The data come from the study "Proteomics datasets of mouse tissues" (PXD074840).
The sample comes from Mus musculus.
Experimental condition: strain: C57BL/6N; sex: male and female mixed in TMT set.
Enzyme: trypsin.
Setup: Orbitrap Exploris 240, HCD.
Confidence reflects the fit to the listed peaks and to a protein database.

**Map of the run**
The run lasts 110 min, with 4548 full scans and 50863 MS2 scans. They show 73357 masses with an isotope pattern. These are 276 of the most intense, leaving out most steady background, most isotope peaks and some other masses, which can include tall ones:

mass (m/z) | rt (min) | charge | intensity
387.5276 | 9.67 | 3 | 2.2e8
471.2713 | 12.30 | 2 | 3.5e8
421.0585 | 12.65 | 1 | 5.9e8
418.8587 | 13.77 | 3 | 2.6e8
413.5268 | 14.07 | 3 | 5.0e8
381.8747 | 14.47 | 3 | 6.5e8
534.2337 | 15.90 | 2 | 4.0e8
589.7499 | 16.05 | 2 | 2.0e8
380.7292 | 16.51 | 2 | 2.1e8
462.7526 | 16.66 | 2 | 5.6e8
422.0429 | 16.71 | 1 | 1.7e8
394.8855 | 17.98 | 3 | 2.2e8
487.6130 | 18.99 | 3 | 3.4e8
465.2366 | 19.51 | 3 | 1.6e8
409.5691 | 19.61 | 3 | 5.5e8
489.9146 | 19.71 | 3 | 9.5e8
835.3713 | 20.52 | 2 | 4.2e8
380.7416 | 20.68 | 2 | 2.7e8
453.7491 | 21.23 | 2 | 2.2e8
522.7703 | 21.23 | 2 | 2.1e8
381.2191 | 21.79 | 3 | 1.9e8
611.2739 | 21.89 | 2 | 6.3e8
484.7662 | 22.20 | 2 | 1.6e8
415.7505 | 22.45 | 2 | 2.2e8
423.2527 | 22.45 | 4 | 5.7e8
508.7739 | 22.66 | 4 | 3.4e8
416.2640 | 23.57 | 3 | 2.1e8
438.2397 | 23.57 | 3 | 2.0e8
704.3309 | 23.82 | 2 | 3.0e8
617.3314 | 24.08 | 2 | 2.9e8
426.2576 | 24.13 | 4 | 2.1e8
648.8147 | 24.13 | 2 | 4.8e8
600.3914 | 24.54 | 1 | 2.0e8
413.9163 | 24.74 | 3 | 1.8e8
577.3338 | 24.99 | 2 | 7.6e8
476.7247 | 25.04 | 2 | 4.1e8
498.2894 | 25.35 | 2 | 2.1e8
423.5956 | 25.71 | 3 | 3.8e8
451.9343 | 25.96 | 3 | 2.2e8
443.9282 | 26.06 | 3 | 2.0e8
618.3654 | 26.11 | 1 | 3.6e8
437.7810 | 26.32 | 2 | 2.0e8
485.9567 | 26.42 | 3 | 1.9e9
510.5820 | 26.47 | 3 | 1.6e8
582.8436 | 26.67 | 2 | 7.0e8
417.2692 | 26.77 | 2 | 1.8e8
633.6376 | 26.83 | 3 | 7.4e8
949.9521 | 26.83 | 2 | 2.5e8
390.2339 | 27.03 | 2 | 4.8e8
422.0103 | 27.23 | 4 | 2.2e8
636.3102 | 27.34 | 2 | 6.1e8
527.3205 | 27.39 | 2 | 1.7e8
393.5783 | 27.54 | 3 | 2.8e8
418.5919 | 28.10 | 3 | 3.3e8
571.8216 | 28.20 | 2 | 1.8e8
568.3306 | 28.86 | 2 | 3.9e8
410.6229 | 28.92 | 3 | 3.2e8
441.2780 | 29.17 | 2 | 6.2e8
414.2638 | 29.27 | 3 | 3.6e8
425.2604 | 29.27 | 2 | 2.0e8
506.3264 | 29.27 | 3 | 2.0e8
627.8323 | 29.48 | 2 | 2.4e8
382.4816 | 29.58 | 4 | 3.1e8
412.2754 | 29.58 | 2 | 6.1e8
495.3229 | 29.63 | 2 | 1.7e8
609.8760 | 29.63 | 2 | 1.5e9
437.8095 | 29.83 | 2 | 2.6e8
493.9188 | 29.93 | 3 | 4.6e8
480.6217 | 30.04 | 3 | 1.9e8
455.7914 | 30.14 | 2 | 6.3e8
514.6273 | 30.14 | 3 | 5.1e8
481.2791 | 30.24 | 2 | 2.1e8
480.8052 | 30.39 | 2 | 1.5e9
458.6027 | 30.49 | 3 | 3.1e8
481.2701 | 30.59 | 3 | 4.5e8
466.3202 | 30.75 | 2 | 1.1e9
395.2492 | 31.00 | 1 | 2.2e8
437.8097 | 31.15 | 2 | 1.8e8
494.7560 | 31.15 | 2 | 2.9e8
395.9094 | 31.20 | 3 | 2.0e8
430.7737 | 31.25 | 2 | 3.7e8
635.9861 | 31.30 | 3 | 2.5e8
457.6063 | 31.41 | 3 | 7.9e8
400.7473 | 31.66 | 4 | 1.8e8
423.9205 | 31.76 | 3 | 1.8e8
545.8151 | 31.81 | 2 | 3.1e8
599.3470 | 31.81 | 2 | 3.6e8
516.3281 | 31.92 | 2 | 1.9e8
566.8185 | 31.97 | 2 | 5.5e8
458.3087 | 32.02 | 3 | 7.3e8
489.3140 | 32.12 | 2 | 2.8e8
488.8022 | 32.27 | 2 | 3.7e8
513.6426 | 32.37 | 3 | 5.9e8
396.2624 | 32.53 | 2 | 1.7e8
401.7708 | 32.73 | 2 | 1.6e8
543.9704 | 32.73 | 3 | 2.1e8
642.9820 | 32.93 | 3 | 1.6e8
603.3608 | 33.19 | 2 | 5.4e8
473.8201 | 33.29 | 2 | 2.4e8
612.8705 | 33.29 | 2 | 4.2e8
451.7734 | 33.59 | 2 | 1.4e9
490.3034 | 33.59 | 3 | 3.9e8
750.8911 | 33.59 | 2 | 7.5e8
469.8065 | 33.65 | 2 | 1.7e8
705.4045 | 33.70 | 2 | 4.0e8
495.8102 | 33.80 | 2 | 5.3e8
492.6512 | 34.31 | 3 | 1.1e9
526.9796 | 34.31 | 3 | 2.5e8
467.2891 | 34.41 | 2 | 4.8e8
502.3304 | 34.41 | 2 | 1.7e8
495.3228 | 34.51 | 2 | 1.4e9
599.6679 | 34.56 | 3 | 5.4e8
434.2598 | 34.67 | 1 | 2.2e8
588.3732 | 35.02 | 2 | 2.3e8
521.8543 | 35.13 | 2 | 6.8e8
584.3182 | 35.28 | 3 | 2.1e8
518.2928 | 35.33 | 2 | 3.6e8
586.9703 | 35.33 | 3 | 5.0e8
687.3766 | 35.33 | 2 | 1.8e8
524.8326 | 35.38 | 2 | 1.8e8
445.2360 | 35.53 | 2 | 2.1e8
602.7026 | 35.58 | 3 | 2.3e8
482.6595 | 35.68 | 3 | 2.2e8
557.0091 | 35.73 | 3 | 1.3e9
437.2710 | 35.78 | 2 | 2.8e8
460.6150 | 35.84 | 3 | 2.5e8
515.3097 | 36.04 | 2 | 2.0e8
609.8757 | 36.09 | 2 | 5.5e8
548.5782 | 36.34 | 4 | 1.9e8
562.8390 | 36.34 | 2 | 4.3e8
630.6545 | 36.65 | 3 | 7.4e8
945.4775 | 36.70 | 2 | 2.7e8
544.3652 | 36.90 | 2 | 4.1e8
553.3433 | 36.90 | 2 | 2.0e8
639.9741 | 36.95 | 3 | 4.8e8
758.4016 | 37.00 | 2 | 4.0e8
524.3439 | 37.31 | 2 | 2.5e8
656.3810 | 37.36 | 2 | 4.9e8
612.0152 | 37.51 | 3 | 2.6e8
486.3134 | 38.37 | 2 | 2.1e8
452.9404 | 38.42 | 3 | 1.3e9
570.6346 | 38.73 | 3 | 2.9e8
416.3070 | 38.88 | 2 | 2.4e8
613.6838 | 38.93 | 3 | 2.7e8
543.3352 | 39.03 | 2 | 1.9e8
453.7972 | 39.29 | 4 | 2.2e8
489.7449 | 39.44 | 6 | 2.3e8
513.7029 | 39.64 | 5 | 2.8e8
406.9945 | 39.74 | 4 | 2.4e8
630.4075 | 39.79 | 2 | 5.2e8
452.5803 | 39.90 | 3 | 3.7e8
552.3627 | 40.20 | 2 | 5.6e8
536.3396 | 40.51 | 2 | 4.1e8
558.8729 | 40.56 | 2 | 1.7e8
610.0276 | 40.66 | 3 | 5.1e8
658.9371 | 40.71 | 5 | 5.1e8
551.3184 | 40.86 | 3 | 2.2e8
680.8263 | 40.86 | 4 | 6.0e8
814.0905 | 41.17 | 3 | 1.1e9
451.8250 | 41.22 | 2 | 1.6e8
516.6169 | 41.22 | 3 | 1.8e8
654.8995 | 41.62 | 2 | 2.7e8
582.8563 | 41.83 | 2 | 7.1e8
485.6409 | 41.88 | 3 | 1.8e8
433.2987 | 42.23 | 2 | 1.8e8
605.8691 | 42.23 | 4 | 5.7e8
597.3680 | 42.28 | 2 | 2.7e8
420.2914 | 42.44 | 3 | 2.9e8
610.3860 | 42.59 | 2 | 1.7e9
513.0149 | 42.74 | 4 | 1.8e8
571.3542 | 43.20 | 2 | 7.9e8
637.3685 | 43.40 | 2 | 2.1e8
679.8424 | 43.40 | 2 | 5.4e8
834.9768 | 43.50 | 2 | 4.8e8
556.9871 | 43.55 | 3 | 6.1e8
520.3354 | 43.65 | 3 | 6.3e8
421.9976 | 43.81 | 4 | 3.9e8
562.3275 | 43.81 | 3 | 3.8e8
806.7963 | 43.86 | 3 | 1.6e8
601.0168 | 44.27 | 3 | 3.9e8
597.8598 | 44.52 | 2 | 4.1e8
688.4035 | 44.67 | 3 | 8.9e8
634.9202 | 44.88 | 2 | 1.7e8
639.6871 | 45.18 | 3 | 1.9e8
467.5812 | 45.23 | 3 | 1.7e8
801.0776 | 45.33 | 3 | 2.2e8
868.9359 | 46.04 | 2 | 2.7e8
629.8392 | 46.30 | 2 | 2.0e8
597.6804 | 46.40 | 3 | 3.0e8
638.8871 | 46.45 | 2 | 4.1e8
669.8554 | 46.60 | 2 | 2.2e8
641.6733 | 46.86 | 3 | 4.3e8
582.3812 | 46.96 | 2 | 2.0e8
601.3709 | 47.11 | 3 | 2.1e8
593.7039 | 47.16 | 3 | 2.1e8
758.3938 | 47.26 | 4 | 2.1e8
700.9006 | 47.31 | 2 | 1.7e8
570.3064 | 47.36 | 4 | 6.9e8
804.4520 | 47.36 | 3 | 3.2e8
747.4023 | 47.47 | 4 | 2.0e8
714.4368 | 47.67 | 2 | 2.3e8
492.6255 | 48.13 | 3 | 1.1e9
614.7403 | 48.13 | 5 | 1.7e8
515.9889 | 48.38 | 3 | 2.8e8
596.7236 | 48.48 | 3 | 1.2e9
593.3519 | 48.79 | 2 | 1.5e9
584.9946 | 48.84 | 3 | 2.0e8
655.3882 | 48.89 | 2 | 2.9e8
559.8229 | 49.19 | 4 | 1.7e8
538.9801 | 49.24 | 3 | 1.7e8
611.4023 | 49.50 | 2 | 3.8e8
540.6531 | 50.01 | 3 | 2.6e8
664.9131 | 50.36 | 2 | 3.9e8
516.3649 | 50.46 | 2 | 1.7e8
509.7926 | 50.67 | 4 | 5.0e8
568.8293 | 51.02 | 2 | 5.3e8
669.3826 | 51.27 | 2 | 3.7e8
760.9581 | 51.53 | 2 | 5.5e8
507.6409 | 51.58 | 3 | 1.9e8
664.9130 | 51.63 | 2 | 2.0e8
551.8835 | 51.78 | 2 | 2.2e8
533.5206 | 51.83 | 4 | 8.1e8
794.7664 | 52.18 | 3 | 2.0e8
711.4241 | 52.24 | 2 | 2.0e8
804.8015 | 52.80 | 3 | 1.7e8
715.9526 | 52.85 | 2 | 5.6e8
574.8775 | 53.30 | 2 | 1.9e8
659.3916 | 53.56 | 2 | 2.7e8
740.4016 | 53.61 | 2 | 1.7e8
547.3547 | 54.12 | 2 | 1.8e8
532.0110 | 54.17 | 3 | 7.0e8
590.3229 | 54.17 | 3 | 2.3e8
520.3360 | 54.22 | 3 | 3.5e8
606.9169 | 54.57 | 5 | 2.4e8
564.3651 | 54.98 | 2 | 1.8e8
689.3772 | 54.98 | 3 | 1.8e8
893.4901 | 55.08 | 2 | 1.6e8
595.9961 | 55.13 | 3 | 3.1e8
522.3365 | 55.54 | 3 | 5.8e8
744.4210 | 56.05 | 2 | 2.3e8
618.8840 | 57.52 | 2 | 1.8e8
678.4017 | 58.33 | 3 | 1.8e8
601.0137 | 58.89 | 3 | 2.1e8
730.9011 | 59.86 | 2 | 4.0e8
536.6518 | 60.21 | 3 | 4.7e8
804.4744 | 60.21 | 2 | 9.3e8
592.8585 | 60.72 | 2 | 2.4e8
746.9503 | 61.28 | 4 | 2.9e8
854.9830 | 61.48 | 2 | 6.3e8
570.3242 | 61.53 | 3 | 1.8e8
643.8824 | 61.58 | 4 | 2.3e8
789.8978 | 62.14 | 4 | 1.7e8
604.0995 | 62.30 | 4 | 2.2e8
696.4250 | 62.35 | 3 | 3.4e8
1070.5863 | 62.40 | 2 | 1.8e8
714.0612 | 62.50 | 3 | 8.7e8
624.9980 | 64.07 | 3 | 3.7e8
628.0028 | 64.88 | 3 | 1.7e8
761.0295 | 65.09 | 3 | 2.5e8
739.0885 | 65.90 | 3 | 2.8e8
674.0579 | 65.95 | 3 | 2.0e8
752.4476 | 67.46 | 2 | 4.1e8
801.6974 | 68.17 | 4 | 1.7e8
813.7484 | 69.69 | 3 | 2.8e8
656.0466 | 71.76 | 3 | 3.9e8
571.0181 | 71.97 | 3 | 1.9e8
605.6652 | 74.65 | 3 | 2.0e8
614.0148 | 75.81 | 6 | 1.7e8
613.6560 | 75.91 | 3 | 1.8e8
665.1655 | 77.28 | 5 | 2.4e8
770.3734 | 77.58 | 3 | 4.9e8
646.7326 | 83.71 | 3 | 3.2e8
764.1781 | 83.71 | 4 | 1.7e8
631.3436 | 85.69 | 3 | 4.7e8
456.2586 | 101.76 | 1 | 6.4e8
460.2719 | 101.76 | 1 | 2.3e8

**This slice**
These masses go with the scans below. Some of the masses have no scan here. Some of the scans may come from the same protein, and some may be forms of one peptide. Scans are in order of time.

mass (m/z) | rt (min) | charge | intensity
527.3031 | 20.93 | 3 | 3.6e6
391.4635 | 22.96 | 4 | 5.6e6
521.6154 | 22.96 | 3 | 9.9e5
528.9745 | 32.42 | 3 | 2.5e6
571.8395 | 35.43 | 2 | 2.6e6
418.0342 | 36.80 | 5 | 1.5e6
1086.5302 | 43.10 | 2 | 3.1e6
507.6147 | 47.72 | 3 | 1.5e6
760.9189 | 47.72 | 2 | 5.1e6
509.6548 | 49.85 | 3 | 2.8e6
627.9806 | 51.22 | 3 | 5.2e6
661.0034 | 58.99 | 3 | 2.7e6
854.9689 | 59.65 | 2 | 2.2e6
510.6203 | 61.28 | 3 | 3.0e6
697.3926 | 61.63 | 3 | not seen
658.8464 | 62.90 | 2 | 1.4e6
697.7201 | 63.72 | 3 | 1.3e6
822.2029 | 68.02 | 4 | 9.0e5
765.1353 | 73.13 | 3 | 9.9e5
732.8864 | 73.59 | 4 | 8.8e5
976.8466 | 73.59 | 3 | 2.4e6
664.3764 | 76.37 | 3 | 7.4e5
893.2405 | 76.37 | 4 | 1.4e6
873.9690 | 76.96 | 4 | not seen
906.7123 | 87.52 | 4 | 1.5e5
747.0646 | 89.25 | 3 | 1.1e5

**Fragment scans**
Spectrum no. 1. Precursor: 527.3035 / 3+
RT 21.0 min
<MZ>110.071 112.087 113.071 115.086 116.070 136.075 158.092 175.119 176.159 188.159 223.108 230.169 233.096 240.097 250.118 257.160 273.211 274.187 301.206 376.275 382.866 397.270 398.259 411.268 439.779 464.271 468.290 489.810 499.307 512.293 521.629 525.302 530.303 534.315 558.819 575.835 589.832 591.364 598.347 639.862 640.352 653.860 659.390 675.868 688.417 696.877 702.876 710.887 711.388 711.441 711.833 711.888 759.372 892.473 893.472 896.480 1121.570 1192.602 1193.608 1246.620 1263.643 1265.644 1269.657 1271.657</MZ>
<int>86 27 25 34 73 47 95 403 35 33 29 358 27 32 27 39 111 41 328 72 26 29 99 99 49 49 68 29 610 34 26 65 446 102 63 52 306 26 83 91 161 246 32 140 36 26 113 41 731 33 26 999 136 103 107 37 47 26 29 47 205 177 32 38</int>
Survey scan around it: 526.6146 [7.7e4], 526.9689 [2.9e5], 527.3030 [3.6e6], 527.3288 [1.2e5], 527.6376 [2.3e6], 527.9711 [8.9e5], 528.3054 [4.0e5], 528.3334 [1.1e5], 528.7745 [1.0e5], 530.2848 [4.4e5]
Candidates:
  (tmt)-AYK(tmt)GGDQQVR | 0.99
From: Branched-chain-amino-acid aminotransferase, mitochondrial (Bcat2, O35855)
Fragment annotation: 175.119 is y1+, 274.187 is y2+, 530.303 is y4+, 759.372 is y7+, 558.819 is y8++, 640.352 is y9++, 301.206 is b1+, 464.271 is b2+, 411.268 is b3++, 439.779 is b4++, 468.290 is b5++, 589.832 is b7++, 653.860 is b8++, 158.092 is y1-NH3+, 257.160 is y2-NH3+, 512.293 is y4-H2O+, 273.211 is a1+, 521.629 is p-NH3+++, 112.087 is imm. R-NH3, 136.075 is imm. Y, 230.169 is tag ion

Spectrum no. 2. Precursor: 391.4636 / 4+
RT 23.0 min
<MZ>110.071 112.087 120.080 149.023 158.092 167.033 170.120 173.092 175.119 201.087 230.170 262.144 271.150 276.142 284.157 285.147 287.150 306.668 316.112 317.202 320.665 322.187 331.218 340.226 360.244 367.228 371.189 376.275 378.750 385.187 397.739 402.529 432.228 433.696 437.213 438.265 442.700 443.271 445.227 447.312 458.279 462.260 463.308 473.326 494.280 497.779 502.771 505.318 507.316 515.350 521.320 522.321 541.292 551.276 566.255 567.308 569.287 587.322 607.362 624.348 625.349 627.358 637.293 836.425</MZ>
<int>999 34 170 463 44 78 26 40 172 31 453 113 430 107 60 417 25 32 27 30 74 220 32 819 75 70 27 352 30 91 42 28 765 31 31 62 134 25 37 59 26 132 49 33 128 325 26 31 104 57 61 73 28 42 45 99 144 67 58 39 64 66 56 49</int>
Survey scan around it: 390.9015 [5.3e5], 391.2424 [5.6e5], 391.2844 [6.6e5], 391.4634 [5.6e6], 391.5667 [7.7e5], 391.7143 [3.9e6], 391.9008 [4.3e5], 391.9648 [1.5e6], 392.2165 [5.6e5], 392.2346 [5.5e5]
Candidates:
  (tmt)-SDHAEDFRK(tmt) | 0.99
From: Peroxiredoxin-2 (Prdx2, Q61171)
Fragment annotation: 376.275 is y1+, 340.226 is y3++, 397.739 is y4++, 462.260 is y5++, 497.779 is y6++, 317.202 is b1+, 432.228 is b2+, 569.287 is b3+, 285.147 is b3++, 320.665 is b4++, 385.187 is b5++, 442.700 is b6++, 515.350 is y2-NH3+, 551.276 is b3-H2O+, 276.142 is b3-H2O++, 433.696 is b6-H2O++, 541.292 is a3+, 173.092 is internal AE-CO, 201.087 is internal AE, 316.112 is internal AED, 110.071 is imm. H, 112.087 is imm. R-NH3, 120.080 is imm. F, 230.170 is tag ion

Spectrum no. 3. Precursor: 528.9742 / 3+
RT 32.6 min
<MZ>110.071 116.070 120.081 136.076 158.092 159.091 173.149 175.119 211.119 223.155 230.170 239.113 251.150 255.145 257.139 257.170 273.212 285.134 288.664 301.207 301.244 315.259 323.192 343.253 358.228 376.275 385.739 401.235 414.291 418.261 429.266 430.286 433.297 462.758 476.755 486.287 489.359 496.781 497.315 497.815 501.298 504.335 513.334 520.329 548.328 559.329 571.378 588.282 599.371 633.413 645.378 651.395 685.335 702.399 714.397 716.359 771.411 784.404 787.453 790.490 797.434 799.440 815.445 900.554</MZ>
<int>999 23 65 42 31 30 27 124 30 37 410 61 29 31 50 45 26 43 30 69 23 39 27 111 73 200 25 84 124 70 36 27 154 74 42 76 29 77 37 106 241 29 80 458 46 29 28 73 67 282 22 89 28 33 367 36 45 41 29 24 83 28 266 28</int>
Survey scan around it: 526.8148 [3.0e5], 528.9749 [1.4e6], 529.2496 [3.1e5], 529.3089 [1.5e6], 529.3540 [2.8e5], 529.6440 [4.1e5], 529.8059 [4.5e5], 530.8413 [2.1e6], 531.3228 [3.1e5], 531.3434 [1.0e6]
Candidates:
  (tmt)-QAGLDTHLSGK(tmt) | 0.99
From: Transforming growth factor-beta-induced protein ig-h3 (Tgfbi, P82198)
Fragment annotation: 376.275 is y1+, 433.297 is y2+, 520.329 is y3+, 633.413 is y4+, 385.739 is y5++, 358.228 is b1+, 429.266 is b2+, 486.287 is b3+, 599.371 is b4+, 714.397 is b5+, 815.445 is b6+, 476.755 is b7++, 797.434 is b6-H2O+, 571.378 is a4+, 787.453 is a6+, 211.119 is internal TH-CO, 223.155 is internal HL-CO, 239.113 is internal TH, 251.150 is internal HL, 110.071 is imm. H, 230.170 is tag ion

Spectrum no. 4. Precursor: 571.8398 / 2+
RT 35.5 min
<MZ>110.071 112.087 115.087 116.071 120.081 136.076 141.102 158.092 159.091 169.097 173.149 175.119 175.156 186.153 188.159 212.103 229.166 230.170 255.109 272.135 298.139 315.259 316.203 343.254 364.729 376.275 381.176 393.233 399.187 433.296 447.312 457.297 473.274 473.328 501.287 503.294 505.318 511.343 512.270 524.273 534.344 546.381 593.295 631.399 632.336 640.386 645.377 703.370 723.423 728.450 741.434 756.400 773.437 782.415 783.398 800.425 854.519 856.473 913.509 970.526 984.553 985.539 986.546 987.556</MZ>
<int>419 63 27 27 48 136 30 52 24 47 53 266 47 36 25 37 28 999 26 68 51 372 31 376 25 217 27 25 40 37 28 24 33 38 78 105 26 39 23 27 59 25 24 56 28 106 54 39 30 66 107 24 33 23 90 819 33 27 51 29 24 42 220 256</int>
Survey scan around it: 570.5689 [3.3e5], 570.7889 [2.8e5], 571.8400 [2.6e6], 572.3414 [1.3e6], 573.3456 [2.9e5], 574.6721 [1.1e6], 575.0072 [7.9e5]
Candidates:
  (tmt)-IPAETLNR | 0.99
From: Transforming growth factor-beta-induced protein ig-h3 (Tgfbi, P82198)
Fragment annotation: 175.119 is y1+, 503.294 is y4+, 632.336 is y5+, 703.370 is y6+, 800.425 is y7+, 343.254 is b1+, 511.343 is b3+, 640.386 is b4+, 741.434 is b5+, 854.519 is b6+, 158.092 is y1-NH3+, 272.135 is y2-NH3+, 782.415 is y7-H2O+, 783.398 is y7-NH3+, 723.423 is b5-H2O+, 315.259 is a1+, 141.102 is internal PA-CO, 169.097 is internal PA, 298.139 is internal PAE, 399.187 is internal PAET, 512.270 is internal PAETL, 112.087 is imm. R-NH3, 230.170 is tag ion

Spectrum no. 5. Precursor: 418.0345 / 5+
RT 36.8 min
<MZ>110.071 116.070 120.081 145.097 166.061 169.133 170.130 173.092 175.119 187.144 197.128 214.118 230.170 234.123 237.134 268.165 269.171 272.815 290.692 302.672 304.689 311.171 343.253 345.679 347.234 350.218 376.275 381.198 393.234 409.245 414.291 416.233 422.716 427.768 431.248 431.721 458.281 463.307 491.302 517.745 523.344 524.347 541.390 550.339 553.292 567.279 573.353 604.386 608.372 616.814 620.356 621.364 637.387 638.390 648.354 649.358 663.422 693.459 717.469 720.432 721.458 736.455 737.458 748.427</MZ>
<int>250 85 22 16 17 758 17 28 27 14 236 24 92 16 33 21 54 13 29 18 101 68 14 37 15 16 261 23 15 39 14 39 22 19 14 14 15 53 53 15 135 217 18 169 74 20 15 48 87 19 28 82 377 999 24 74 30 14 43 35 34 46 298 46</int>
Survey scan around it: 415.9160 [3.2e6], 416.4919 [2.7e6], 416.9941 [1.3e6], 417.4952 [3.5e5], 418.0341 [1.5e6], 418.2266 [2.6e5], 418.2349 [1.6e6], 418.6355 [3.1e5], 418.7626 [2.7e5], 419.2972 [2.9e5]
Candidates:
  (tmt)-ADHHATN(deam)GVVHLIDK(tmt) | 0.95
From: Transforming growth factor-beta-induced protein ig-h3 (Tgfbi, P82198)
Fragment annotation: 376.275 is y1+, 491.302 is y2+, 604.386 is y3+, 717.469 is y4+, 427.768 is y5++, 416.233 is b2+, 553.292 is b3+, 345.679 is b4++, 381.198 is b5++, 431.721 is b6++, 517.745 is b8++, 567.279 is b9++, 616.814 is b10++, 422.716 is b6-H2O++, 110.071 is imm. H, 230.170 is tag ion

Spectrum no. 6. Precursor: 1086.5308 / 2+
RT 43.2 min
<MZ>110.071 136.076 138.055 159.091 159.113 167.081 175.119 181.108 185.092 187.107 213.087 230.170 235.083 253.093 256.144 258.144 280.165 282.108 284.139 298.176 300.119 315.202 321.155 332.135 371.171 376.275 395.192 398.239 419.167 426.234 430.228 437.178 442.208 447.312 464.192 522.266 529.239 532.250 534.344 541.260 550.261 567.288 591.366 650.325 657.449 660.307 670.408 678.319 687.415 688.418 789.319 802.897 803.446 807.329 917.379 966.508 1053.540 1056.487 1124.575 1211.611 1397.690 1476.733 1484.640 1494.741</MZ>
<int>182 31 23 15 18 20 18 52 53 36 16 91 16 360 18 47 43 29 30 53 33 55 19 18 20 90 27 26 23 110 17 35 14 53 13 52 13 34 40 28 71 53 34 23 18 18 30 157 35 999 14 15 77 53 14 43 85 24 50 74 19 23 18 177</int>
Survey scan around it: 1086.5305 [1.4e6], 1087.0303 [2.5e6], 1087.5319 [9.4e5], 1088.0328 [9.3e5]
Candidates: no peptide assigned

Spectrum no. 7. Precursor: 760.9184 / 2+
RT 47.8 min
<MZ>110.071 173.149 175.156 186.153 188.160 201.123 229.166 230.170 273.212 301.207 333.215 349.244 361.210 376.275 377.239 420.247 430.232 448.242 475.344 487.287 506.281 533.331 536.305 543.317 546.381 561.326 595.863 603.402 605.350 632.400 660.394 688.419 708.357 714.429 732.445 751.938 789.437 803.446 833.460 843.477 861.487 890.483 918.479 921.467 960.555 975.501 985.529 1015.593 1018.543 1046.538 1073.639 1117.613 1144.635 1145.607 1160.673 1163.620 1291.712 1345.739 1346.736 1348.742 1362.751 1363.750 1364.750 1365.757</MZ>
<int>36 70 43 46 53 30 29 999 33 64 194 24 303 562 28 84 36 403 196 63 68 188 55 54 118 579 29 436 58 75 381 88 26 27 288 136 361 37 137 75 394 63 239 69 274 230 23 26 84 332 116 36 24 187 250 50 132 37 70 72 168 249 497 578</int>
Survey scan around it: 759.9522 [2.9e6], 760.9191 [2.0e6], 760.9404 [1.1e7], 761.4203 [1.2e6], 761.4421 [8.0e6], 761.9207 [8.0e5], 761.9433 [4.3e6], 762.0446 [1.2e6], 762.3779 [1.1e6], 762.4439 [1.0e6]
Candidates:
  (tmt)-AWIGGVGDC(cam)K(tmt) | 0.90
From: Branched-chain-amino-acid aminotransferase, mitochondrial (Bcat2, O35855)
Fragment annotation: 376.275 is y1+, 536.305 is y2+, 708.357 is y4+, 921.467 is y7+, 301.207 is b1+, 487.287 is b2+, 985.529 is b8+, 273.212 is a1+, 230.170 is tag ion

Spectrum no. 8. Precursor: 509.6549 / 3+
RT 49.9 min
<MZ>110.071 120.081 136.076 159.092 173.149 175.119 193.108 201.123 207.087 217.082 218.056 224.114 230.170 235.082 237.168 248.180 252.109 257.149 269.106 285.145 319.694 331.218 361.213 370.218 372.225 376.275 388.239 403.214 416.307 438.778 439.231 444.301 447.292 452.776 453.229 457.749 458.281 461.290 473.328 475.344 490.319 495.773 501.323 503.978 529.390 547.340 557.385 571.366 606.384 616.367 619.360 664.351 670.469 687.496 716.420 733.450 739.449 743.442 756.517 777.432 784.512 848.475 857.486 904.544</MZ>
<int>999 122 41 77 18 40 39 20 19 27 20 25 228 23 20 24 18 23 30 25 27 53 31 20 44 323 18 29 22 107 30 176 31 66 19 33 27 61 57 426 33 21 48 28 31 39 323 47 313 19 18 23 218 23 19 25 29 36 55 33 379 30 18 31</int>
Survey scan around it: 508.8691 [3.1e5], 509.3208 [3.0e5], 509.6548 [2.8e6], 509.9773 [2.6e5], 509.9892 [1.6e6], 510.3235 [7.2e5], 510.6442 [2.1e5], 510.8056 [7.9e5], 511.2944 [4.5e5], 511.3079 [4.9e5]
Candidates:
  (tmt)-TLLLNHMVK(tmt) | 0.99
From: Transforming growth factor-beta-induced protein ig-h3 (Tgfbi, P82198)
Fragment annotation: 376.275 is y1+, 475.344 is y2+, 606.384 is y3+, 743.442 is y4+, 372.225 is y4++, 857.486 is y5+, 331.218 is b1+, 444.301 is b2+, 557.385 is b3+, 670.469 is b4+, 784.512 is b5+, 461.290 is b6++, 904.544 is b6-NH3+, 452.776 is b6-NH3++, 416.307 is a2+, 529.390 is a3+, 756.517 is a5+, 503.978 is p-NH3+++, 224.114 is internal NH-CO, 252.109 is internal NH, 269.106 is internal HM, 110.071 is imm. H, 230.170 is tag ion

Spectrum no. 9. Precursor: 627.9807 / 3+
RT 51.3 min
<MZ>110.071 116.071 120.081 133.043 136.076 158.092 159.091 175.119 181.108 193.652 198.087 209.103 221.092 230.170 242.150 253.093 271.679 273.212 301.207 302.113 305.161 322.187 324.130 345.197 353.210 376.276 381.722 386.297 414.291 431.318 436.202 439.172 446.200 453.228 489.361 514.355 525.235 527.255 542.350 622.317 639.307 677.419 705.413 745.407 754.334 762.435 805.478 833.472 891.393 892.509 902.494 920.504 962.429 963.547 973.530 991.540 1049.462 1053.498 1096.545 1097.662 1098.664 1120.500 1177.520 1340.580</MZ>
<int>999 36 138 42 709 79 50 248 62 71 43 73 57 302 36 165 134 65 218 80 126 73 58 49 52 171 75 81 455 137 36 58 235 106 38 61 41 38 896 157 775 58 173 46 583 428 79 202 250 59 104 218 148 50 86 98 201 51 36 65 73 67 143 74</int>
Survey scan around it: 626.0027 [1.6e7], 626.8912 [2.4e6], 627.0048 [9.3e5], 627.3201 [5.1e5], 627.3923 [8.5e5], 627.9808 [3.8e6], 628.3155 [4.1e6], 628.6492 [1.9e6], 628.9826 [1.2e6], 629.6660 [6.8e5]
Candidates:
  (tmt)-AIQYGASAHDWMFR | 0.99
From: Branched-chain-amino-acid aminotransferase, mitochondrial (Bcat2, O35855)
Fragment annotation: 175.119 is y1+, 322.187 is y2+, 453.228 is y3+, 639.307 is y4+, 754.334 is y5+, 891.393 is y6+, 446.200 is y6++, 962.429 is y7+, 1049.462 is y8+, 525.235 is y8++, 1120.500 is y9+, 1177.520 is y10+, 1340.580 is y11+, 301.207 is b1+, 414.291 is b2+, 542.350 is b3+, 705.413 is b4+, 762.435 is b5+, 833.472 is b6+, 920.504 is b7+, 991.540 is b8+, 622.317 is b10++, 158.092 is y1-NH3+, 305.161 is y2-NH3+, 436.202 is y3-NH3+, 745.407 is b5-NH3+, 902.494 is b7-H2O+, 973.530 is b8-H2O+, 273.212 is a1+, 386.297 is a2+, 514.355 is a3+, 677.419 is a4+, 805.478 is a6+, 892.509 is a7+, 963.547 is a8+, 181.108 is internal AH-CO, 209.103 is internal AH, 221.092 is internal YG, 242.150 is internal IQ, 253.093 is internal HD, 302.113 is internal DW, 324.130 is internal AHD, 439.172 is internal HDW, 110.071 is imm. H, 120.081 is imm. F, 136.076 is imm. Y, 159.091 is imm. W, 230.170 is tag ion

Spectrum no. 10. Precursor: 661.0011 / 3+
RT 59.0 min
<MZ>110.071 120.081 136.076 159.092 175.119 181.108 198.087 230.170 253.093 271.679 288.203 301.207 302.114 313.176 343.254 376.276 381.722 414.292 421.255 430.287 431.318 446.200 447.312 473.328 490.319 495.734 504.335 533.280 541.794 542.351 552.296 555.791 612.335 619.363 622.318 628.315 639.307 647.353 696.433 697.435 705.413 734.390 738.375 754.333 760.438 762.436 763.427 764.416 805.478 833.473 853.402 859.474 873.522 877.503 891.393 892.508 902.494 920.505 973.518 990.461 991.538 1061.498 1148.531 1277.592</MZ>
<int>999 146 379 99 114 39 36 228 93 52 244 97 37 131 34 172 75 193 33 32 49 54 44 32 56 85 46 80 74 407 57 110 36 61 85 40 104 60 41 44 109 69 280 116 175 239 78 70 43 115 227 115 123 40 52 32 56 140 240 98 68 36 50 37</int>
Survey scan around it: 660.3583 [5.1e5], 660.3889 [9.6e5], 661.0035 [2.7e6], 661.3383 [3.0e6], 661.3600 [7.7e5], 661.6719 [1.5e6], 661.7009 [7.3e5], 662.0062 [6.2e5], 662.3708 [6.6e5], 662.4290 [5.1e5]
Relative to scan 9, this peptide measures about 99.06 Da heavier. Shared peaks include that scan's b2+, b3+, b4+, b5+, b6+, b7+, b8+ and b10++. Moved by the same mass: that scan's y2+ to 421.255 (y3+ here), y3+ to 552.296 (y4+ here), y4+ to 738.375 (y5+ here), y5+ to 853.402 (y6+ here), y6+ to 990.461 (y7+ here).
Candidates:
  (tmt)-AIQYGASAHDWMFRV | 0.99
From: Branched-chain-amino-acid aminotransferase, mitochondrial (Bcat2, O35855)
Fragment annotation: 421.255 is y3+, 552.296 is y4+, 738.375 is y5+, 853.402 is y6+, 990.461 is y7+, 495.734 is y7++, 1061.498 is y8+, 1148.531 is y9+, 301.207 is b1+, 414.292 is b2+, 542.351 is b3+, 705.413 is b4+, 762.436 is b5+, 833.473 is b6+, 920.505 is b7+, 991.538 is b8+, 622.318 is b10++, 902.494 is b7-H2O+, 805.478 is a6+, 892.508 is a7+, 253.093 is internal HD, 302.114 is internal DW, 110.071 is imm. H, 120.081 is imm. F, 136.076 is imm. Y, 159.092 is imm. W, 230.170 is tag ion

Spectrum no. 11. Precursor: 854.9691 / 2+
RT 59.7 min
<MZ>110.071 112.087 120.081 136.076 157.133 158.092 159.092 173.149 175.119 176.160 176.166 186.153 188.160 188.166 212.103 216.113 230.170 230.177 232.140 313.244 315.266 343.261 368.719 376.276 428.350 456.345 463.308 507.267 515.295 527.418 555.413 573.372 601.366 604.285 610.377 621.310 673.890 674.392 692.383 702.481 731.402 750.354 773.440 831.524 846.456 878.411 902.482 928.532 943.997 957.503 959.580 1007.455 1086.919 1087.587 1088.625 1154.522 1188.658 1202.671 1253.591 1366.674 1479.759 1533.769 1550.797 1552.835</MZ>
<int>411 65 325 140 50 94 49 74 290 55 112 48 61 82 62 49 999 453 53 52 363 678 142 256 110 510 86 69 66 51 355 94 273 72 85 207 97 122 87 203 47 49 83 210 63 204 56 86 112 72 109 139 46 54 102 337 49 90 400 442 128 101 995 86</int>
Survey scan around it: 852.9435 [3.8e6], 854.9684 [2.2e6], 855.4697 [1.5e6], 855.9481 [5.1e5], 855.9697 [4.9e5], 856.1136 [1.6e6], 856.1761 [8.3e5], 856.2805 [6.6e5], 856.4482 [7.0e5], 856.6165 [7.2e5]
Candidates:
  (tmt)-LIVFEQENFQGR | 0.90
From: Beta-crystallin B1 (Crybb1, Q9WVJ5)
Fragment annotation: 175.119 is y1+, 232.140 is y2+, 507.267 is y4+, 621.310 is y5+, 750.354 is y6+, 878.411 is y7+, 1007.455 is y8+, 1154.522 is y9+, 1253.591 is y10+, 1366.674 is y11+, 456.345 is b2+, 555.413 is b3+, 702.481 is b4+, 831.524 is b5+, 959.580 is b6+, 1088.625 is b7+, 1202.671 is b8+, 158.092 is y1-NH3+, 604.285 is y5-NH3+, 428.350 is a2+, 527.418 is a3+, 846.456 is p-NH3++, 112.087 is imm. R-NH3, 120.081 is imm. F, 230.170 is tag ion

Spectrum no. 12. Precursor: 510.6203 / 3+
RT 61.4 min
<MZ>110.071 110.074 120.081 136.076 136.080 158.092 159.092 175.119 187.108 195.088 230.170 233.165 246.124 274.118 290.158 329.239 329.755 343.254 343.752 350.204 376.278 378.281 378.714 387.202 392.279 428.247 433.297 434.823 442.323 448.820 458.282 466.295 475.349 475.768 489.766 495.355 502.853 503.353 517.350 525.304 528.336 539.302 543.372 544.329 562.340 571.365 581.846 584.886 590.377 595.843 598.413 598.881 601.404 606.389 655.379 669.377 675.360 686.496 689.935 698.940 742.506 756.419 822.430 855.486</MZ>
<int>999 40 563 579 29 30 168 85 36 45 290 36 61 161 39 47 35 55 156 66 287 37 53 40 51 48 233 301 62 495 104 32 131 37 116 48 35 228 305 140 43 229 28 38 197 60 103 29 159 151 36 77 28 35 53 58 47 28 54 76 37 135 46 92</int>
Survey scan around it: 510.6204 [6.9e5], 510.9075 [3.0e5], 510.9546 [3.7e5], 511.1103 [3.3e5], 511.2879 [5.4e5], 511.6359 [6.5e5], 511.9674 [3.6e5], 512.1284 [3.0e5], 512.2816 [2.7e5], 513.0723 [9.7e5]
Candidates:
  (tmt)-IDLHFLQQMR | 0.99
From: Deaminated glutathione amidase (Nit1, Q8VDK1)
Fragment annotation: 175.119 is y1+, 675.360 is y5+, 822.430 is y6+, 343.254 is b1+, 458.282 is b2+, 571.365 is b3+, 855.486 is b5+, 428.247 is b5++, 158.092 is y1-NH3+, 543.372 is a3+, 110.071 is imm. H, 120.081 is imm. F, 230.170 is tag ion

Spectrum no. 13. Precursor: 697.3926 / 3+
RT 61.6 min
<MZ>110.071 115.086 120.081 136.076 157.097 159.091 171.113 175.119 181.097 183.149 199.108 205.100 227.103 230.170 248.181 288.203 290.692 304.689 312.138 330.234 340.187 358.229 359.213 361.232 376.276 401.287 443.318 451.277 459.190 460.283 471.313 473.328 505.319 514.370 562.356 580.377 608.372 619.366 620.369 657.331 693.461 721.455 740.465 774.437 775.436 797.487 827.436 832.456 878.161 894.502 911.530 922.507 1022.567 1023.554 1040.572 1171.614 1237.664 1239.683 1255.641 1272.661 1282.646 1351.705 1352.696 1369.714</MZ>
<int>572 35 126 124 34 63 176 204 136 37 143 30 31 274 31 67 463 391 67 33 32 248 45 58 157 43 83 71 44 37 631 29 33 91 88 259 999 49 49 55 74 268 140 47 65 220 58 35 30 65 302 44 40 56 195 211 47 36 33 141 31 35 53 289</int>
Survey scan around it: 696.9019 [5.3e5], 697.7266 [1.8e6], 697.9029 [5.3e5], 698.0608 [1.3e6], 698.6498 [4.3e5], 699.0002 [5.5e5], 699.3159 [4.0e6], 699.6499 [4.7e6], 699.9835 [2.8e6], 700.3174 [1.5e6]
Candidates:
  (tmt)-QLHIPTMENGPELILR | 0.99
From: Branched-chain-amino-acid aminotransferase, mitochondrial (Bcat2, O35855)
Fragment annotation: 175.119 is y1+, 288.203 is y2+, 401.287 is y3+, 514.370 is y4+, 740.465 is y6+, 797.487 is y7+, 911.530 is y8+, 1040.572 is y9+, 1171.614 is y10+, 1272.661 is y11+, 1369.714 is y12+, 358.229 is b1+, 471.313 is b2+, 608.372 is b3+, 304.689 is b3++, 721.455 is b4+, 361.232 is b4++, 460.283 is b6++, 894.502 is y8-NH3+, 1022.567 is y9-H2O+, 1023.554 is y9-NH3+, 1255.641 is y11-NH3+, 1351.705 is y12-H2O+, 1352.696 is y12-NH3+, 451.277 is b6-H2O++, 330.234 is a1+, 443.318 is a2+, 580.377 is a3+, 693.461 is a4+, 171.113 is internal PT-CO, 181.097 is internal PT-H2O, 199.108 is internal PT, 227.103 is internal PE, 340.187 is internal PEL, 459.190 is internal PTME, 110.071 is imm. H, 230.170 is tag ion

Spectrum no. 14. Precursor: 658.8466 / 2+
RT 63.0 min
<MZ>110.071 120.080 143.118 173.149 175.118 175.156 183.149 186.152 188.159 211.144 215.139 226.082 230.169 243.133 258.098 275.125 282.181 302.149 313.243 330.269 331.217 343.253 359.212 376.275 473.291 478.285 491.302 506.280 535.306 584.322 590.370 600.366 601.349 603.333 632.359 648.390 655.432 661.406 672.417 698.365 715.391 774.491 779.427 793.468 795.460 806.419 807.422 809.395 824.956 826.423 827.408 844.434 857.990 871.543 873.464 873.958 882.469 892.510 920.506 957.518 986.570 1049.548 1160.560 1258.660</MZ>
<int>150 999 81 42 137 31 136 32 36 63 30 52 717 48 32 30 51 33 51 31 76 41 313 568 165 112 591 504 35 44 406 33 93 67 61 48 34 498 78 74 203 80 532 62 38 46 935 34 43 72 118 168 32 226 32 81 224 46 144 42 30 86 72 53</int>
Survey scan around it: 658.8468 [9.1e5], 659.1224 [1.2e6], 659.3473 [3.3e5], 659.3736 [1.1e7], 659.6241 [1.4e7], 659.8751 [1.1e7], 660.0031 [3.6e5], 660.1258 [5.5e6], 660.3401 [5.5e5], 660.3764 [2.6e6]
Candidates:
  (tmt)-FGTLFTMDR | 0.90
From: Transforming growth factor-beta-induced protein ig-h3 (Tgfbi, P82198)
Fragment annotation: 175.118 is y1+, 535.306 is b3+, 648.390 is b4+, 795.460 is b5+, 120.080 is imm. F, 230.169 is tag ion
Apparently also in the isolation window: (tmt)-EFPGFLENQK(tmt)DPLAVDK(tmt), charge 4, m/z 659.37; its peaks: 376.275 is y1+, 491.302 is y2+, 506.280 is b2+, 590.370 is y3+, 603.333 is b3+, 661.406 is y4+, 774.491 is y5+, 807.422 is b5+, 871.543 is y6+, 920.506 is b6+, 986.570 is y7+, 1049.548 is b7+

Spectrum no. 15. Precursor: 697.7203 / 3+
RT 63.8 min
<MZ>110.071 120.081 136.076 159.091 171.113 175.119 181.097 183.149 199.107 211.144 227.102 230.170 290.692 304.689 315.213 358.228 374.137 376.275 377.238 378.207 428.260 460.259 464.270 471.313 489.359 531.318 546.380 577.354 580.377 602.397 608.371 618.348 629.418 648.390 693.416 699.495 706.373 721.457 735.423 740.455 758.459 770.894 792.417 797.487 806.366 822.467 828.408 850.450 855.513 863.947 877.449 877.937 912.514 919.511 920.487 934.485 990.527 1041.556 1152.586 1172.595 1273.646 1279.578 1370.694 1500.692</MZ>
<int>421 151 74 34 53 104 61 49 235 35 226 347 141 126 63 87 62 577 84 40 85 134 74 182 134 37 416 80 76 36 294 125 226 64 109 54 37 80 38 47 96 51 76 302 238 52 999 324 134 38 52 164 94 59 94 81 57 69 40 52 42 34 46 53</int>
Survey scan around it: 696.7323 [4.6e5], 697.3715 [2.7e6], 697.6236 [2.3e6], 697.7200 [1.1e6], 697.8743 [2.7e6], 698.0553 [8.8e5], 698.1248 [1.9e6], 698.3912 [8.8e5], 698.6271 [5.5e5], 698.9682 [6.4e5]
Against scan 13, the neutral mass is about 0.98 Da heavier. Shared peaks include scan 13's b1+, b2+, b3+, b3++, b4+, y1+ and y7+. Moved by the same mass: that scan's y8+ to 912.514, y9+ to 1041.556, y10+ to 1172.595, y11+ to 1273.646, y12+ to 1370.694.
Candidates:
  (tmt)-QLHIPTMEN(deam)GPELILR | 0.99
From: Branched-chain-amino-acid aminotransferase, mitochondrial (Bcat2, O35855)
Fragment annotation: 175.119 is y1+, 797.487 is y7+, 912.514 is y8+, 1041.556 is y9+, 1172.595 is y10+, 1273.646 is y11+, 1370.694 is y12+, 358.228 is b1+, 471.313 is b2+, 608.371 is b3+, 304.689 is b3++, 721.457 is b4+, 580.377 is a3+, 110.071 is imm. H, 230.170 is tag ion

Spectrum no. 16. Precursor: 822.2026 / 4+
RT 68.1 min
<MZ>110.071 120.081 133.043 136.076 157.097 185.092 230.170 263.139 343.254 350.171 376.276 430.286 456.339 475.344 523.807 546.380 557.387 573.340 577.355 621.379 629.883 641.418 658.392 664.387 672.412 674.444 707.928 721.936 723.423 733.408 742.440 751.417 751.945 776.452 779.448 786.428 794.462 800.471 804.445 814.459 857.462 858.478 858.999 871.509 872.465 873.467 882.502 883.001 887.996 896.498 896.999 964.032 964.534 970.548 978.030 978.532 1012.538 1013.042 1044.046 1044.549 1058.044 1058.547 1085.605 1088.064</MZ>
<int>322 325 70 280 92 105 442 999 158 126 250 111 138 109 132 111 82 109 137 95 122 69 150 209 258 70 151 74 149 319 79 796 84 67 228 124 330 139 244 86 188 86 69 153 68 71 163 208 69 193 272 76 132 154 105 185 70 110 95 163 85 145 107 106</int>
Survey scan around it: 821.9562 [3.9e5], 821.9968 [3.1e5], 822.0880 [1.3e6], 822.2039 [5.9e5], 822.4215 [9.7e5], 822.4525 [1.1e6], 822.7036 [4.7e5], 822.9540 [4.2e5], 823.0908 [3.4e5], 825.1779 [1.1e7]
Candidates:
  (tmt)-K(tmt)LGC(cam)EVLGVSVDSQFTHLAWINTPR | 0.90
From: Peroxiredoxin-2 (Prdx2, Q61171)
Fragment annotation: 786.428 is y6+, 857.462 is y7+, 970.548 is y8+, 523.807 is b5++, 573.340 is b6++, 629.883 is b7++, 658.392 is b8++, 707.928 is b9++, 742.440 is b10-H2O++, 110.071 is imm. H, 120.081 is imm. F, 133.043 is imm. C(cam), 230.170 is tag ion

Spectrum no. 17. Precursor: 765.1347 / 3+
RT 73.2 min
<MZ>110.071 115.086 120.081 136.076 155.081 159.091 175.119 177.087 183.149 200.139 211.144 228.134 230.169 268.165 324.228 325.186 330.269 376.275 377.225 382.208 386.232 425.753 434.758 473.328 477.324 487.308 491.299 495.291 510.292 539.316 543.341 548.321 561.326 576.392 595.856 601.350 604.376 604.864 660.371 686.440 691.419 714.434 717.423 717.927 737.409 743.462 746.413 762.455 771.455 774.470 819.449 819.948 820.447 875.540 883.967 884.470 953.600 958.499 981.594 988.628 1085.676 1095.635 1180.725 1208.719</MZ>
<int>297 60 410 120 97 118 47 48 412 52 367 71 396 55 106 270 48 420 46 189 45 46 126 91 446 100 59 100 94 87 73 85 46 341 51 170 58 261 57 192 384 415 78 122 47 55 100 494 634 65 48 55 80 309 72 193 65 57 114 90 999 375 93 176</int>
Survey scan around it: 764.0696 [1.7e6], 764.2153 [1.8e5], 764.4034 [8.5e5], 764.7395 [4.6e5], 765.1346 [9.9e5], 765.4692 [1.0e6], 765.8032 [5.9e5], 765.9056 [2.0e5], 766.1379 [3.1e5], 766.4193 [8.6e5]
Candidates:
  K(tmt)EGGLGPLNIPLLADVTK(tmt) | 0.98
From: Peroxiredoxin-2 (Prdx2, Q61171)
Fragment annotation: 376.275 is y1+, 477.324 is y2+, 576.392 is y3+, 691.419 is y4+, 762.455 is y5+, 875.540 is y6+, 988.628 is y7+, 1085.676 is y8+, 543.341 is y8++, 487.308 is b2+, 601.350 is b4+, 714.434 is b5+, 771.455 is b6+, 386.232 is b6++, 434.758 is b7++, 981.594 is b8+, 491.299 is b8++, 1095.635 is b9+, 548.321 is b9++, 1208.719 is b10+, 604.864 is b10++, 377.225 is b6-H2O++, 425.753 is b7-H2O++, 539.316 is b9-H2O++, 595.856 is b10-H2O++, 330.269 is a1+, 686.440 is a5+, 743.462 is a6+, 953.600 is a8+, 1180.725 is a10+, 155.081 is internal GP, 183.149 is internal PL-CO, 200.139 is internal LN-CO, 211.144 is internal PL, 228.134 is internal LN, 268.165 is internal LGP, 324.228 is internal IPL, 325.186 is internal PLN, 382.208 is internal GPLN, 510.292 is internal PLLAD, 230.169 is tag ion

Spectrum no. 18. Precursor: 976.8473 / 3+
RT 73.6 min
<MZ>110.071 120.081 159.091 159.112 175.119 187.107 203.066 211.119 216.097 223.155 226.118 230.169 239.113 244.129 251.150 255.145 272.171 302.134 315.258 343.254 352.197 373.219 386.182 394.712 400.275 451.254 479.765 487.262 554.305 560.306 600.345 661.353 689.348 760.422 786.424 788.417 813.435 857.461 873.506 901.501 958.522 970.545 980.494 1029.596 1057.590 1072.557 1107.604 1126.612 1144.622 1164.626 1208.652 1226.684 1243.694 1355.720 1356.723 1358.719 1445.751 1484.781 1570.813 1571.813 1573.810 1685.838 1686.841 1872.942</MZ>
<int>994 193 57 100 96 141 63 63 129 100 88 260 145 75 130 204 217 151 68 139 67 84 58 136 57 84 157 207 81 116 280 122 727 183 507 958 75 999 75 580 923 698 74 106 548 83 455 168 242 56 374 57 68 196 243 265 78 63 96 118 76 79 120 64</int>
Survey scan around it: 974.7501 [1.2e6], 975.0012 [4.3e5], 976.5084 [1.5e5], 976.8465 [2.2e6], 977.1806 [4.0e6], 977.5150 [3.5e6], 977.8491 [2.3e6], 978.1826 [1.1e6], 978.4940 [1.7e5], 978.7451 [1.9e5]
Against scan 16, this peptide measures about 357.26 Da lighter. Recurring here: that scan's y6+, y7+ and y8+.
Candidates:
  (tmt)-LGC(cam)EVLGVSVDSQFTHLAWINTPR | 0.99
From: Peroxiredoxin-2 (Prdx2, Q61171)
Fragment annotation: 175.119 is y1+, 272.171 is y2+, 373.219 is y3+, 487.262 is y4+, 600.345 is y5+, 786.424 is y6+, 857.461 is y7+, 970.545 is y8+, 1107.604 is y9+, 554.305 is y9++, 1208.652 is y10+, 1355.720 is y11+, 1570.813 is y13+, 1685.838 is y14+, 343.254 is b1+, 400.275 is b2+, 560.306 is b3+, 689.348 is b4+, 788.417 is b5+, 901.501 is b6+, 958.522 is b7+, 1057.590 is b8+, 1144.622 is b9+, 1243.694 is b10+, 1358.719 is b11+, 1445.751 is b12+, 1573.810 is b13+, 255.145 is y2-NH3+, 1126.612 is b9-H2O+, 315.258 is a1+, 661.353 is a4+, 760.422 is a5+, 873.506 is a6+, 1029.596 is a8+, 159.112 is internal VS-CO, 187.107 is internal VS, 203.066 is internal DS, 211.119 is internal TH-CO, 216.097 is internal SQ, 223.155 is internal HL-CO, 226.118 is internal GVS-H2O, 239.113 is internal TH, 244.129 is internal GVS, 251.150 is internal HL, 302.134 is internal SVD, 352.197 is internal THL, 386.182 is internal FTH, 110.071 is imm. H, 120.081 is imm. F, 159.091 is imm. W, 230.169 is tag ion, 1356.723 is y11+ iso1, 1571.813 is y13+ iso1, 1686.841 is y14+ iso1

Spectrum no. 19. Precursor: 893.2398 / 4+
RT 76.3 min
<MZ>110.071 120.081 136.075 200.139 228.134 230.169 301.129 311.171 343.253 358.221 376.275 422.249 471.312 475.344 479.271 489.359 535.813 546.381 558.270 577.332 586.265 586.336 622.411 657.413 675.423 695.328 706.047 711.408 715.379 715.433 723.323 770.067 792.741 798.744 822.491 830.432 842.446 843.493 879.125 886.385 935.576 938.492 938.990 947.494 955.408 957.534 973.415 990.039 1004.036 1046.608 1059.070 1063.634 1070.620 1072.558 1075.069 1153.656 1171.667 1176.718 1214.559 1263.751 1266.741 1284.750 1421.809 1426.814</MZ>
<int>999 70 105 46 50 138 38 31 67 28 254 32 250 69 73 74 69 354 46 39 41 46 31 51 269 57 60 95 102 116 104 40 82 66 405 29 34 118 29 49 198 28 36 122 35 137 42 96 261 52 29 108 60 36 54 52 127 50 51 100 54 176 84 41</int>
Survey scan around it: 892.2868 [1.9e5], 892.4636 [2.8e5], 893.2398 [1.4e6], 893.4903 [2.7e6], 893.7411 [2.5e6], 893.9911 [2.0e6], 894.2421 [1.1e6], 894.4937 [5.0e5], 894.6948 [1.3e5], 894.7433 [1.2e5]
Candidates:
  (tmt)-IQPFQNLTLHPAC(cam)SGLHYSLQLFEGLK(tmt) | 0.99
From: Branched-chain-amino-acid aminotransferase, mitochondrial (Bcat2, O35855)
Fragment annotation: 376.275 is y1+, 489.359 is y2+, 546.381 is y3+, 675.423 is y4+, 822.491 is y5+, 935.576 is y6+, 1063.634 is y7+, 1176.718 is y8+, 1263.751 is y9+, 1426.814 is y10+, 1075.069 is y17++, 343.253 is b1+, 471.312 is b2+, 715.433 is b4+, 843.493 is b5+, 957.534 is b6+, 1070.620 is b7+, 1171.667 is b8+, 1284.750 is b9+, 1421.809 is b10+, 711.408 is b10++, 947.494 is b15++, 1004.036 is b16++, 1072.558 is b17++, 715.379 is b17+++, 798.744 is b19+++, 879.125 is b21+++, 657.413 is y4-H2O+, 1046.608 is y7-NH3+, 1153.656 is b8-H2O+, 1266.741 is b9-H2O+, 938.492 is b15-H2O++, 938.990 is b15-NH3++, 200.139 is internal NL-CO, 228.134 is internal NL, 301.129 is internal HY, 586.265 is internal PAC(cam)SGL, 110.071 is imm. H, 120.081 is imm. F, 136.075 is imm. Y, 230.169 is tag ion

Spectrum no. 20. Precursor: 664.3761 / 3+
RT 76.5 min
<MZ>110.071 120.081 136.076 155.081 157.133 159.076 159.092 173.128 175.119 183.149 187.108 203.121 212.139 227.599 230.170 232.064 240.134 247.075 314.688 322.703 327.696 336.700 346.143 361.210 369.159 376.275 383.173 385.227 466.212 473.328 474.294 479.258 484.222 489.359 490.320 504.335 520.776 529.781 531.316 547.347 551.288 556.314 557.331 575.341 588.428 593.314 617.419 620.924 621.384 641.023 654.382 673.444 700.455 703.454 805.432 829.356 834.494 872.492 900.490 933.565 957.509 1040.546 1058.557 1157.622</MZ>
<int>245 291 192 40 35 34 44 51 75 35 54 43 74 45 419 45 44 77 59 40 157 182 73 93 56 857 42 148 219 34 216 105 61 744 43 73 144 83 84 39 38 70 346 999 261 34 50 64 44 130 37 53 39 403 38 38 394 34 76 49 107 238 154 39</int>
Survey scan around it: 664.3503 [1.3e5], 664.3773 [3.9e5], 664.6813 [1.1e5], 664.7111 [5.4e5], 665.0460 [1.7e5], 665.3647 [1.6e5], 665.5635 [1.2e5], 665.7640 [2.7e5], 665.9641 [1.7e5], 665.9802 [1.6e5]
Candidates:
  (tmt)-MLTPPMGTVMDVLK(tmt) | 0.99
From: Transforming growth factor-beta-induced protein ig-h3 (Tgfbi, P82198)
Fragment annotation: 376.275 is y1+, 489.359 is y2+, 588.428 is y3+, 703.454 is y4+, 834.494 is y5+, 933.565 is y6+, 361.210 is b1+, 474.294 is b2+, 575.341 is b3+, 900.490 is b6+, 957.509 is b7+, 1058.557 is b8+, 1157.622 is b9+, 557.331 is b3-H2O+, 654.382 is b4-H2O+, 1040.546 is b8-H2O+, 547.347 is a3+, 872.492 is a6+, 159.076 is internal GT, 247.075 is internal MD, 346.143 is internal VMD, 383.173 is internal PPMG, 484.222 is internal PPMGT, 230.170 is tag ion

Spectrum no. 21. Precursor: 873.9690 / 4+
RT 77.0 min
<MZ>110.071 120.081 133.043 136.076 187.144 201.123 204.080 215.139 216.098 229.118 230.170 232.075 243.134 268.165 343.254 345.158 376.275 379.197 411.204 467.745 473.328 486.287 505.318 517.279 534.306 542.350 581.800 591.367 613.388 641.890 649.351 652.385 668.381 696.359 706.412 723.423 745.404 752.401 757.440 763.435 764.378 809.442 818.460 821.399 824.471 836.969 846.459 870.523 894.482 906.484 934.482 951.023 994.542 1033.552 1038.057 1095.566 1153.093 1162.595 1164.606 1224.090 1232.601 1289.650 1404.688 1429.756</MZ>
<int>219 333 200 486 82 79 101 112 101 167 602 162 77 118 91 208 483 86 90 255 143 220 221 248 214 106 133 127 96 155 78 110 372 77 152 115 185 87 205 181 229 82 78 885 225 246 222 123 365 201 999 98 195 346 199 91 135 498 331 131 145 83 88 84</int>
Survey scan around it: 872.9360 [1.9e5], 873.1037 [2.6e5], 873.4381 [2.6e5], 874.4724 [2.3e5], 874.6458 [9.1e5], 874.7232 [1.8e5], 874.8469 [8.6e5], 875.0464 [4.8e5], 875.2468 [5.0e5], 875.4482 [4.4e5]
Candidates:
  (tmt)-AAVAASGLNTVLEGDGQFTLLAPTNEAFEK(tmt) | 0.90
From: Transforming growth factor-beta-induced protein ig-h3 (Tgfbi, P82198)
Fragment annotation: 376.275 is y1+, 505.318 is y2+, 652.385 is y3+, 723.423 is y4+, 1164.606 is y8+, 542.350 is b4+, 613.388 is b5+, 757.440 is b7+, 870.523 is b8+, 846.459 is y13-H2O++, 120.081 is imm. F, 230.170 is tag ion
Apparently also in the isolation window: (tmt)-AGQYDGLVELATIC(cam)ALC(cam)NDSSLDFNETK(tmt)GVYEK(tmt), charge 5, m/z 874.45; its peaks: 486.287 is b3+, 649.351 is b4+, 668.381 is y3+, 764.378 is b5+, 821.399 is b6+, 824.471 is y5+, 934.482 is b7+, 1033.552 is b8+, 1162.595 is b9+

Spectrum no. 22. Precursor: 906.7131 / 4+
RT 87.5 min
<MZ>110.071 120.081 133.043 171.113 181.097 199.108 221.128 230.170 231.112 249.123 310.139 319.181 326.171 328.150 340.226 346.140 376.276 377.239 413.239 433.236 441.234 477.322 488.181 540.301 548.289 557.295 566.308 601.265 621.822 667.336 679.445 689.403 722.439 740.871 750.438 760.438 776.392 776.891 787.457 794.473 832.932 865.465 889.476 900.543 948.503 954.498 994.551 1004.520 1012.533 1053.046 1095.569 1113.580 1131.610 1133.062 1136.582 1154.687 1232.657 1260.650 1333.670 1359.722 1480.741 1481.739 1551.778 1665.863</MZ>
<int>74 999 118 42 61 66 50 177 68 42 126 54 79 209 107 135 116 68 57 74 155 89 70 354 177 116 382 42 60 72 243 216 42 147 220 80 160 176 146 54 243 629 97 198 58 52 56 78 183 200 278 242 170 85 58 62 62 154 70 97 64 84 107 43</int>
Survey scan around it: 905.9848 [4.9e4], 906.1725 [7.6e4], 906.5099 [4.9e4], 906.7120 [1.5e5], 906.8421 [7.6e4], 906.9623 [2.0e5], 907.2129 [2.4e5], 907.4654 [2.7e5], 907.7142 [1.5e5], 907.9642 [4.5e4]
Candidates:
  (tmt)-FYPLDFTFVC(cam)PTEIIAFSDHAEDFRK(tmt) | 0.99
From: Peroxiredoxin-2 (Prdx2, Q61171)
Fragment annotation: 376.276 is y1+, 679.445 is y3+, 340.226 is y3++, 794.473 is y4+, 994.551 is y6+, 1131.610 is y7+, 566.308 is y7++, 1333.670 is y9+, 667.336 is y9++, 1480.741 is y10+, 740.871 is y10++, 1551.778 is y11+, 776.392 is y11++, 832.932 is y12++, 889.476 is y13++, 1004.520 is y15++, 1053.046 is y16++, 1133.062 is y17++, 377.239 is b1+, 540.301 is b2+, 750.438 is b4+, 865.465 is b5+, 1012.533 is b6+, 1113.580 is b7+, 1260.650 is b8+, 1359.722 is b9+, 1095.569 is b7-H2O+, 722.439 is a4+, 1232.657 is a8+, 171.113 is internal PT-CO, 181.097 is internal PT-H2O, 199.108 is internal PT, 221.128 is internal FT-CO, 231.112 is internal FT-H2O, 249.123 is internal FT, 310.139 is internal PTE-H2O, 326.171 is internal PLD, 328.150 is internal PTE, 441.234 is internal PTEI, 488.181 is internal C(cam)PTE, 110.071 is imm. H, 120.081 is imm. F, 133.043 is imm. C(cam), 230.170 is tag ion, 776.891 is y11++ iso1, 1481.739 is y10+ iso1

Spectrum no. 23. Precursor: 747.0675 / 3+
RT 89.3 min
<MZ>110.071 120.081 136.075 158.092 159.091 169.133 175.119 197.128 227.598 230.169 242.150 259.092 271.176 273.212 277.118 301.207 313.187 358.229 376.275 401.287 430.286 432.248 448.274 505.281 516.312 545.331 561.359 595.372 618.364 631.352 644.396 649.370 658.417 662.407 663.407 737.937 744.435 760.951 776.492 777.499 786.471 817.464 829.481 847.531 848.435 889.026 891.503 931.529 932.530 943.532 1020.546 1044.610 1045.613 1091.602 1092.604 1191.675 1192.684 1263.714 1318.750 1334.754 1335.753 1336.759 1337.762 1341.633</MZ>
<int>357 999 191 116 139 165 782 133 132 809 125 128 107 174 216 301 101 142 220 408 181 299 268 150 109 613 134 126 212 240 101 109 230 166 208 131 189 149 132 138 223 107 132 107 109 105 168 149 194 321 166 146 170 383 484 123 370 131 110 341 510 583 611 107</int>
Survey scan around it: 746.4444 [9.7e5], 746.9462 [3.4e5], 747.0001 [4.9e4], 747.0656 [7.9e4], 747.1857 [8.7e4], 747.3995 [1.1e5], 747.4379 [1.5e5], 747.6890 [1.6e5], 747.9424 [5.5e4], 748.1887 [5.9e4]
Candidates:
  (tmt)-TSSLEPVFEEFISQLQR | 0.99
From: Keratin, type II cytoskeletal 1b (Krt77, Q6IFZ6) (or a close relative)
Fragment annotation: 175.119 is y1+, 631.352 is y5+, 744.435 is y6+, 891.503 is y7+, 1020.546 is y8+, 505.281 is b3+, 618.364 is b4+, 943.532 is b7+, 158.092 is y1-NH3+, 120.081 is imm. F, 230.169 is tag ion
Apparently also in the isolation window: (tmt)-AFLTLAEDILR, charge 2, m/z 745.94; its peaks: 401.287 is y3+, 448.274 is b2+, 516.312 is y4+, 561.359 is b3+, 662.407 is b4+, 829.481 is y7+

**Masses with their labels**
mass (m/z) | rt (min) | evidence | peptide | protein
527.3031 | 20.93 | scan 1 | (tmt)-AYK(tmt)GGDQQVR | Bcat2
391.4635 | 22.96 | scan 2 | (tmt)-SDHAEDFRK(tmt) | Prdx2
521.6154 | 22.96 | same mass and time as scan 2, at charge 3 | (tmt)-SDHAEDFRK(tmt) | Prdx2
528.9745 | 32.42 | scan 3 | (tmt)-QAGLDTHLSGK(tmt) | Tgfbi
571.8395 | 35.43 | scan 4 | (tmt)-IPAETLNR | Tgfbi
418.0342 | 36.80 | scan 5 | (tmt)-ADHHATN(deam)GVVHLIDK(tmt) | Tgfbi
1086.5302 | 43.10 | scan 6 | not assigned | -
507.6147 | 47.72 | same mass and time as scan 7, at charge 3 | (tmt)-AWIGGVGDC(cam)K(tmt) | Bcat2
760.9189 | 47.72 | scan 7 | (tmt)-AWIGGVGDC(cam)K(tmt) | Bcat2
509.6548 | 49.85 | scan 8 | (tmt)-TLLLNHMVK(tmt) | Tgfbi
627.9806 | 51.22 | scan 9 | (tmt)-AIQYGASAHDWMFR | Bcat2
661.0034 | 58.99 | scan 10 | (tmt)-AIQYGASAHDWMFRV | Bcat2
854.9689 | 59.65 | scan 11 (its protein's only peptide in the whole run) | (tmt)-LIVFEQENFQGR | Crybb1 (rests on one peptide)
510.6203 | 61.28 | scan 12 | (tmt)-IDLHFLQQMR | Nit1
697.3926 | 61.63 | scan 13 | (tmt)-QLHIPTMENGPELILR | Bcat2
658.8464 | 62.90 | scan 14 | (tmt)-FGTLFTMDR | Tgfbi
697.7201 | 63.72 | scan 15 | (tmt)-QLHIPTMEN(deam)GPELILR | Bcat2
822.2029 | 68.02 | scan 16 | (tmt)-K(tmt)LGC(cam)EVLGVSVDSQFTHLAWINTPR | Prdx2
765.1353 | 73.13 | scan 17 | K(tmt)EGGLGPLNIPLLADVTK(tmt) | Prdx2
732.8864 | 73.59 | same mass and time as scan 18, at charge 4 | (tmt)-LGC(cam)EVLGVSVDSQFTHLAWINTPR | Prdx2
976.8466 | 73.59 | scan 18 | (tmt)-LGC(cam)EVLGVSVDSQFTHLAWINTPR | Prdx2
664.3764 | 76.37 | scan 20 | (tmt)-MLTPPMGTVMDVLK(tmt) | Tgfbi
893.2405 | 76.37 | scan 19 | (tmt)-IQPFQNLTLHPAC(cam)SGLHYSLQLFEGLK(tmt) | Bcat2
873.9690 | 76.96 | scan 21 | (tmt)-AAVAASGLNTVLEGDGQFTLLAPTNEAFEK(tmt) | Tgfbi
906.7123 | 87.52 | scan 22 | (tmt)-FYPLDFTFVC(cam)PTEIIAFSDHAEDFRK(tmt) | Prdx2
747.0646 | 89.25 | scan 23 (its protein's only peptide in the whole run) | (tmt)-TSSLEPVFEEFISQLQR | Krt77 (or a close relative) (rests on one peptide)

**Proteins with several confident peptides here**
- Scans 1, 7, 9, 10, 13, 15 and 19: 6 peptides of Branched-chain-amino-acid aminotransferase, mitochondrial (Bcat2, O35855). These scans cover residues 81-117, 221-230, 357-372 and 379-393 of its 393 residues.
- Scans 2, 16, 17, 18 and 22: 5 peptides of Peroxiredoxin-2 (Prdx2, Q61171). These scans cover residues 42-109 of its 198 residues.
- Scans 3, 4, 5, 8, 14, 20 and 21: 7 peptides of Transforming growth factor-beta-induced protein ig-h3 (Tgfbi, P82198). These scans cover residues 220-234, 258-295, 397-407, 433-441 and 488-510 of its 683 residues.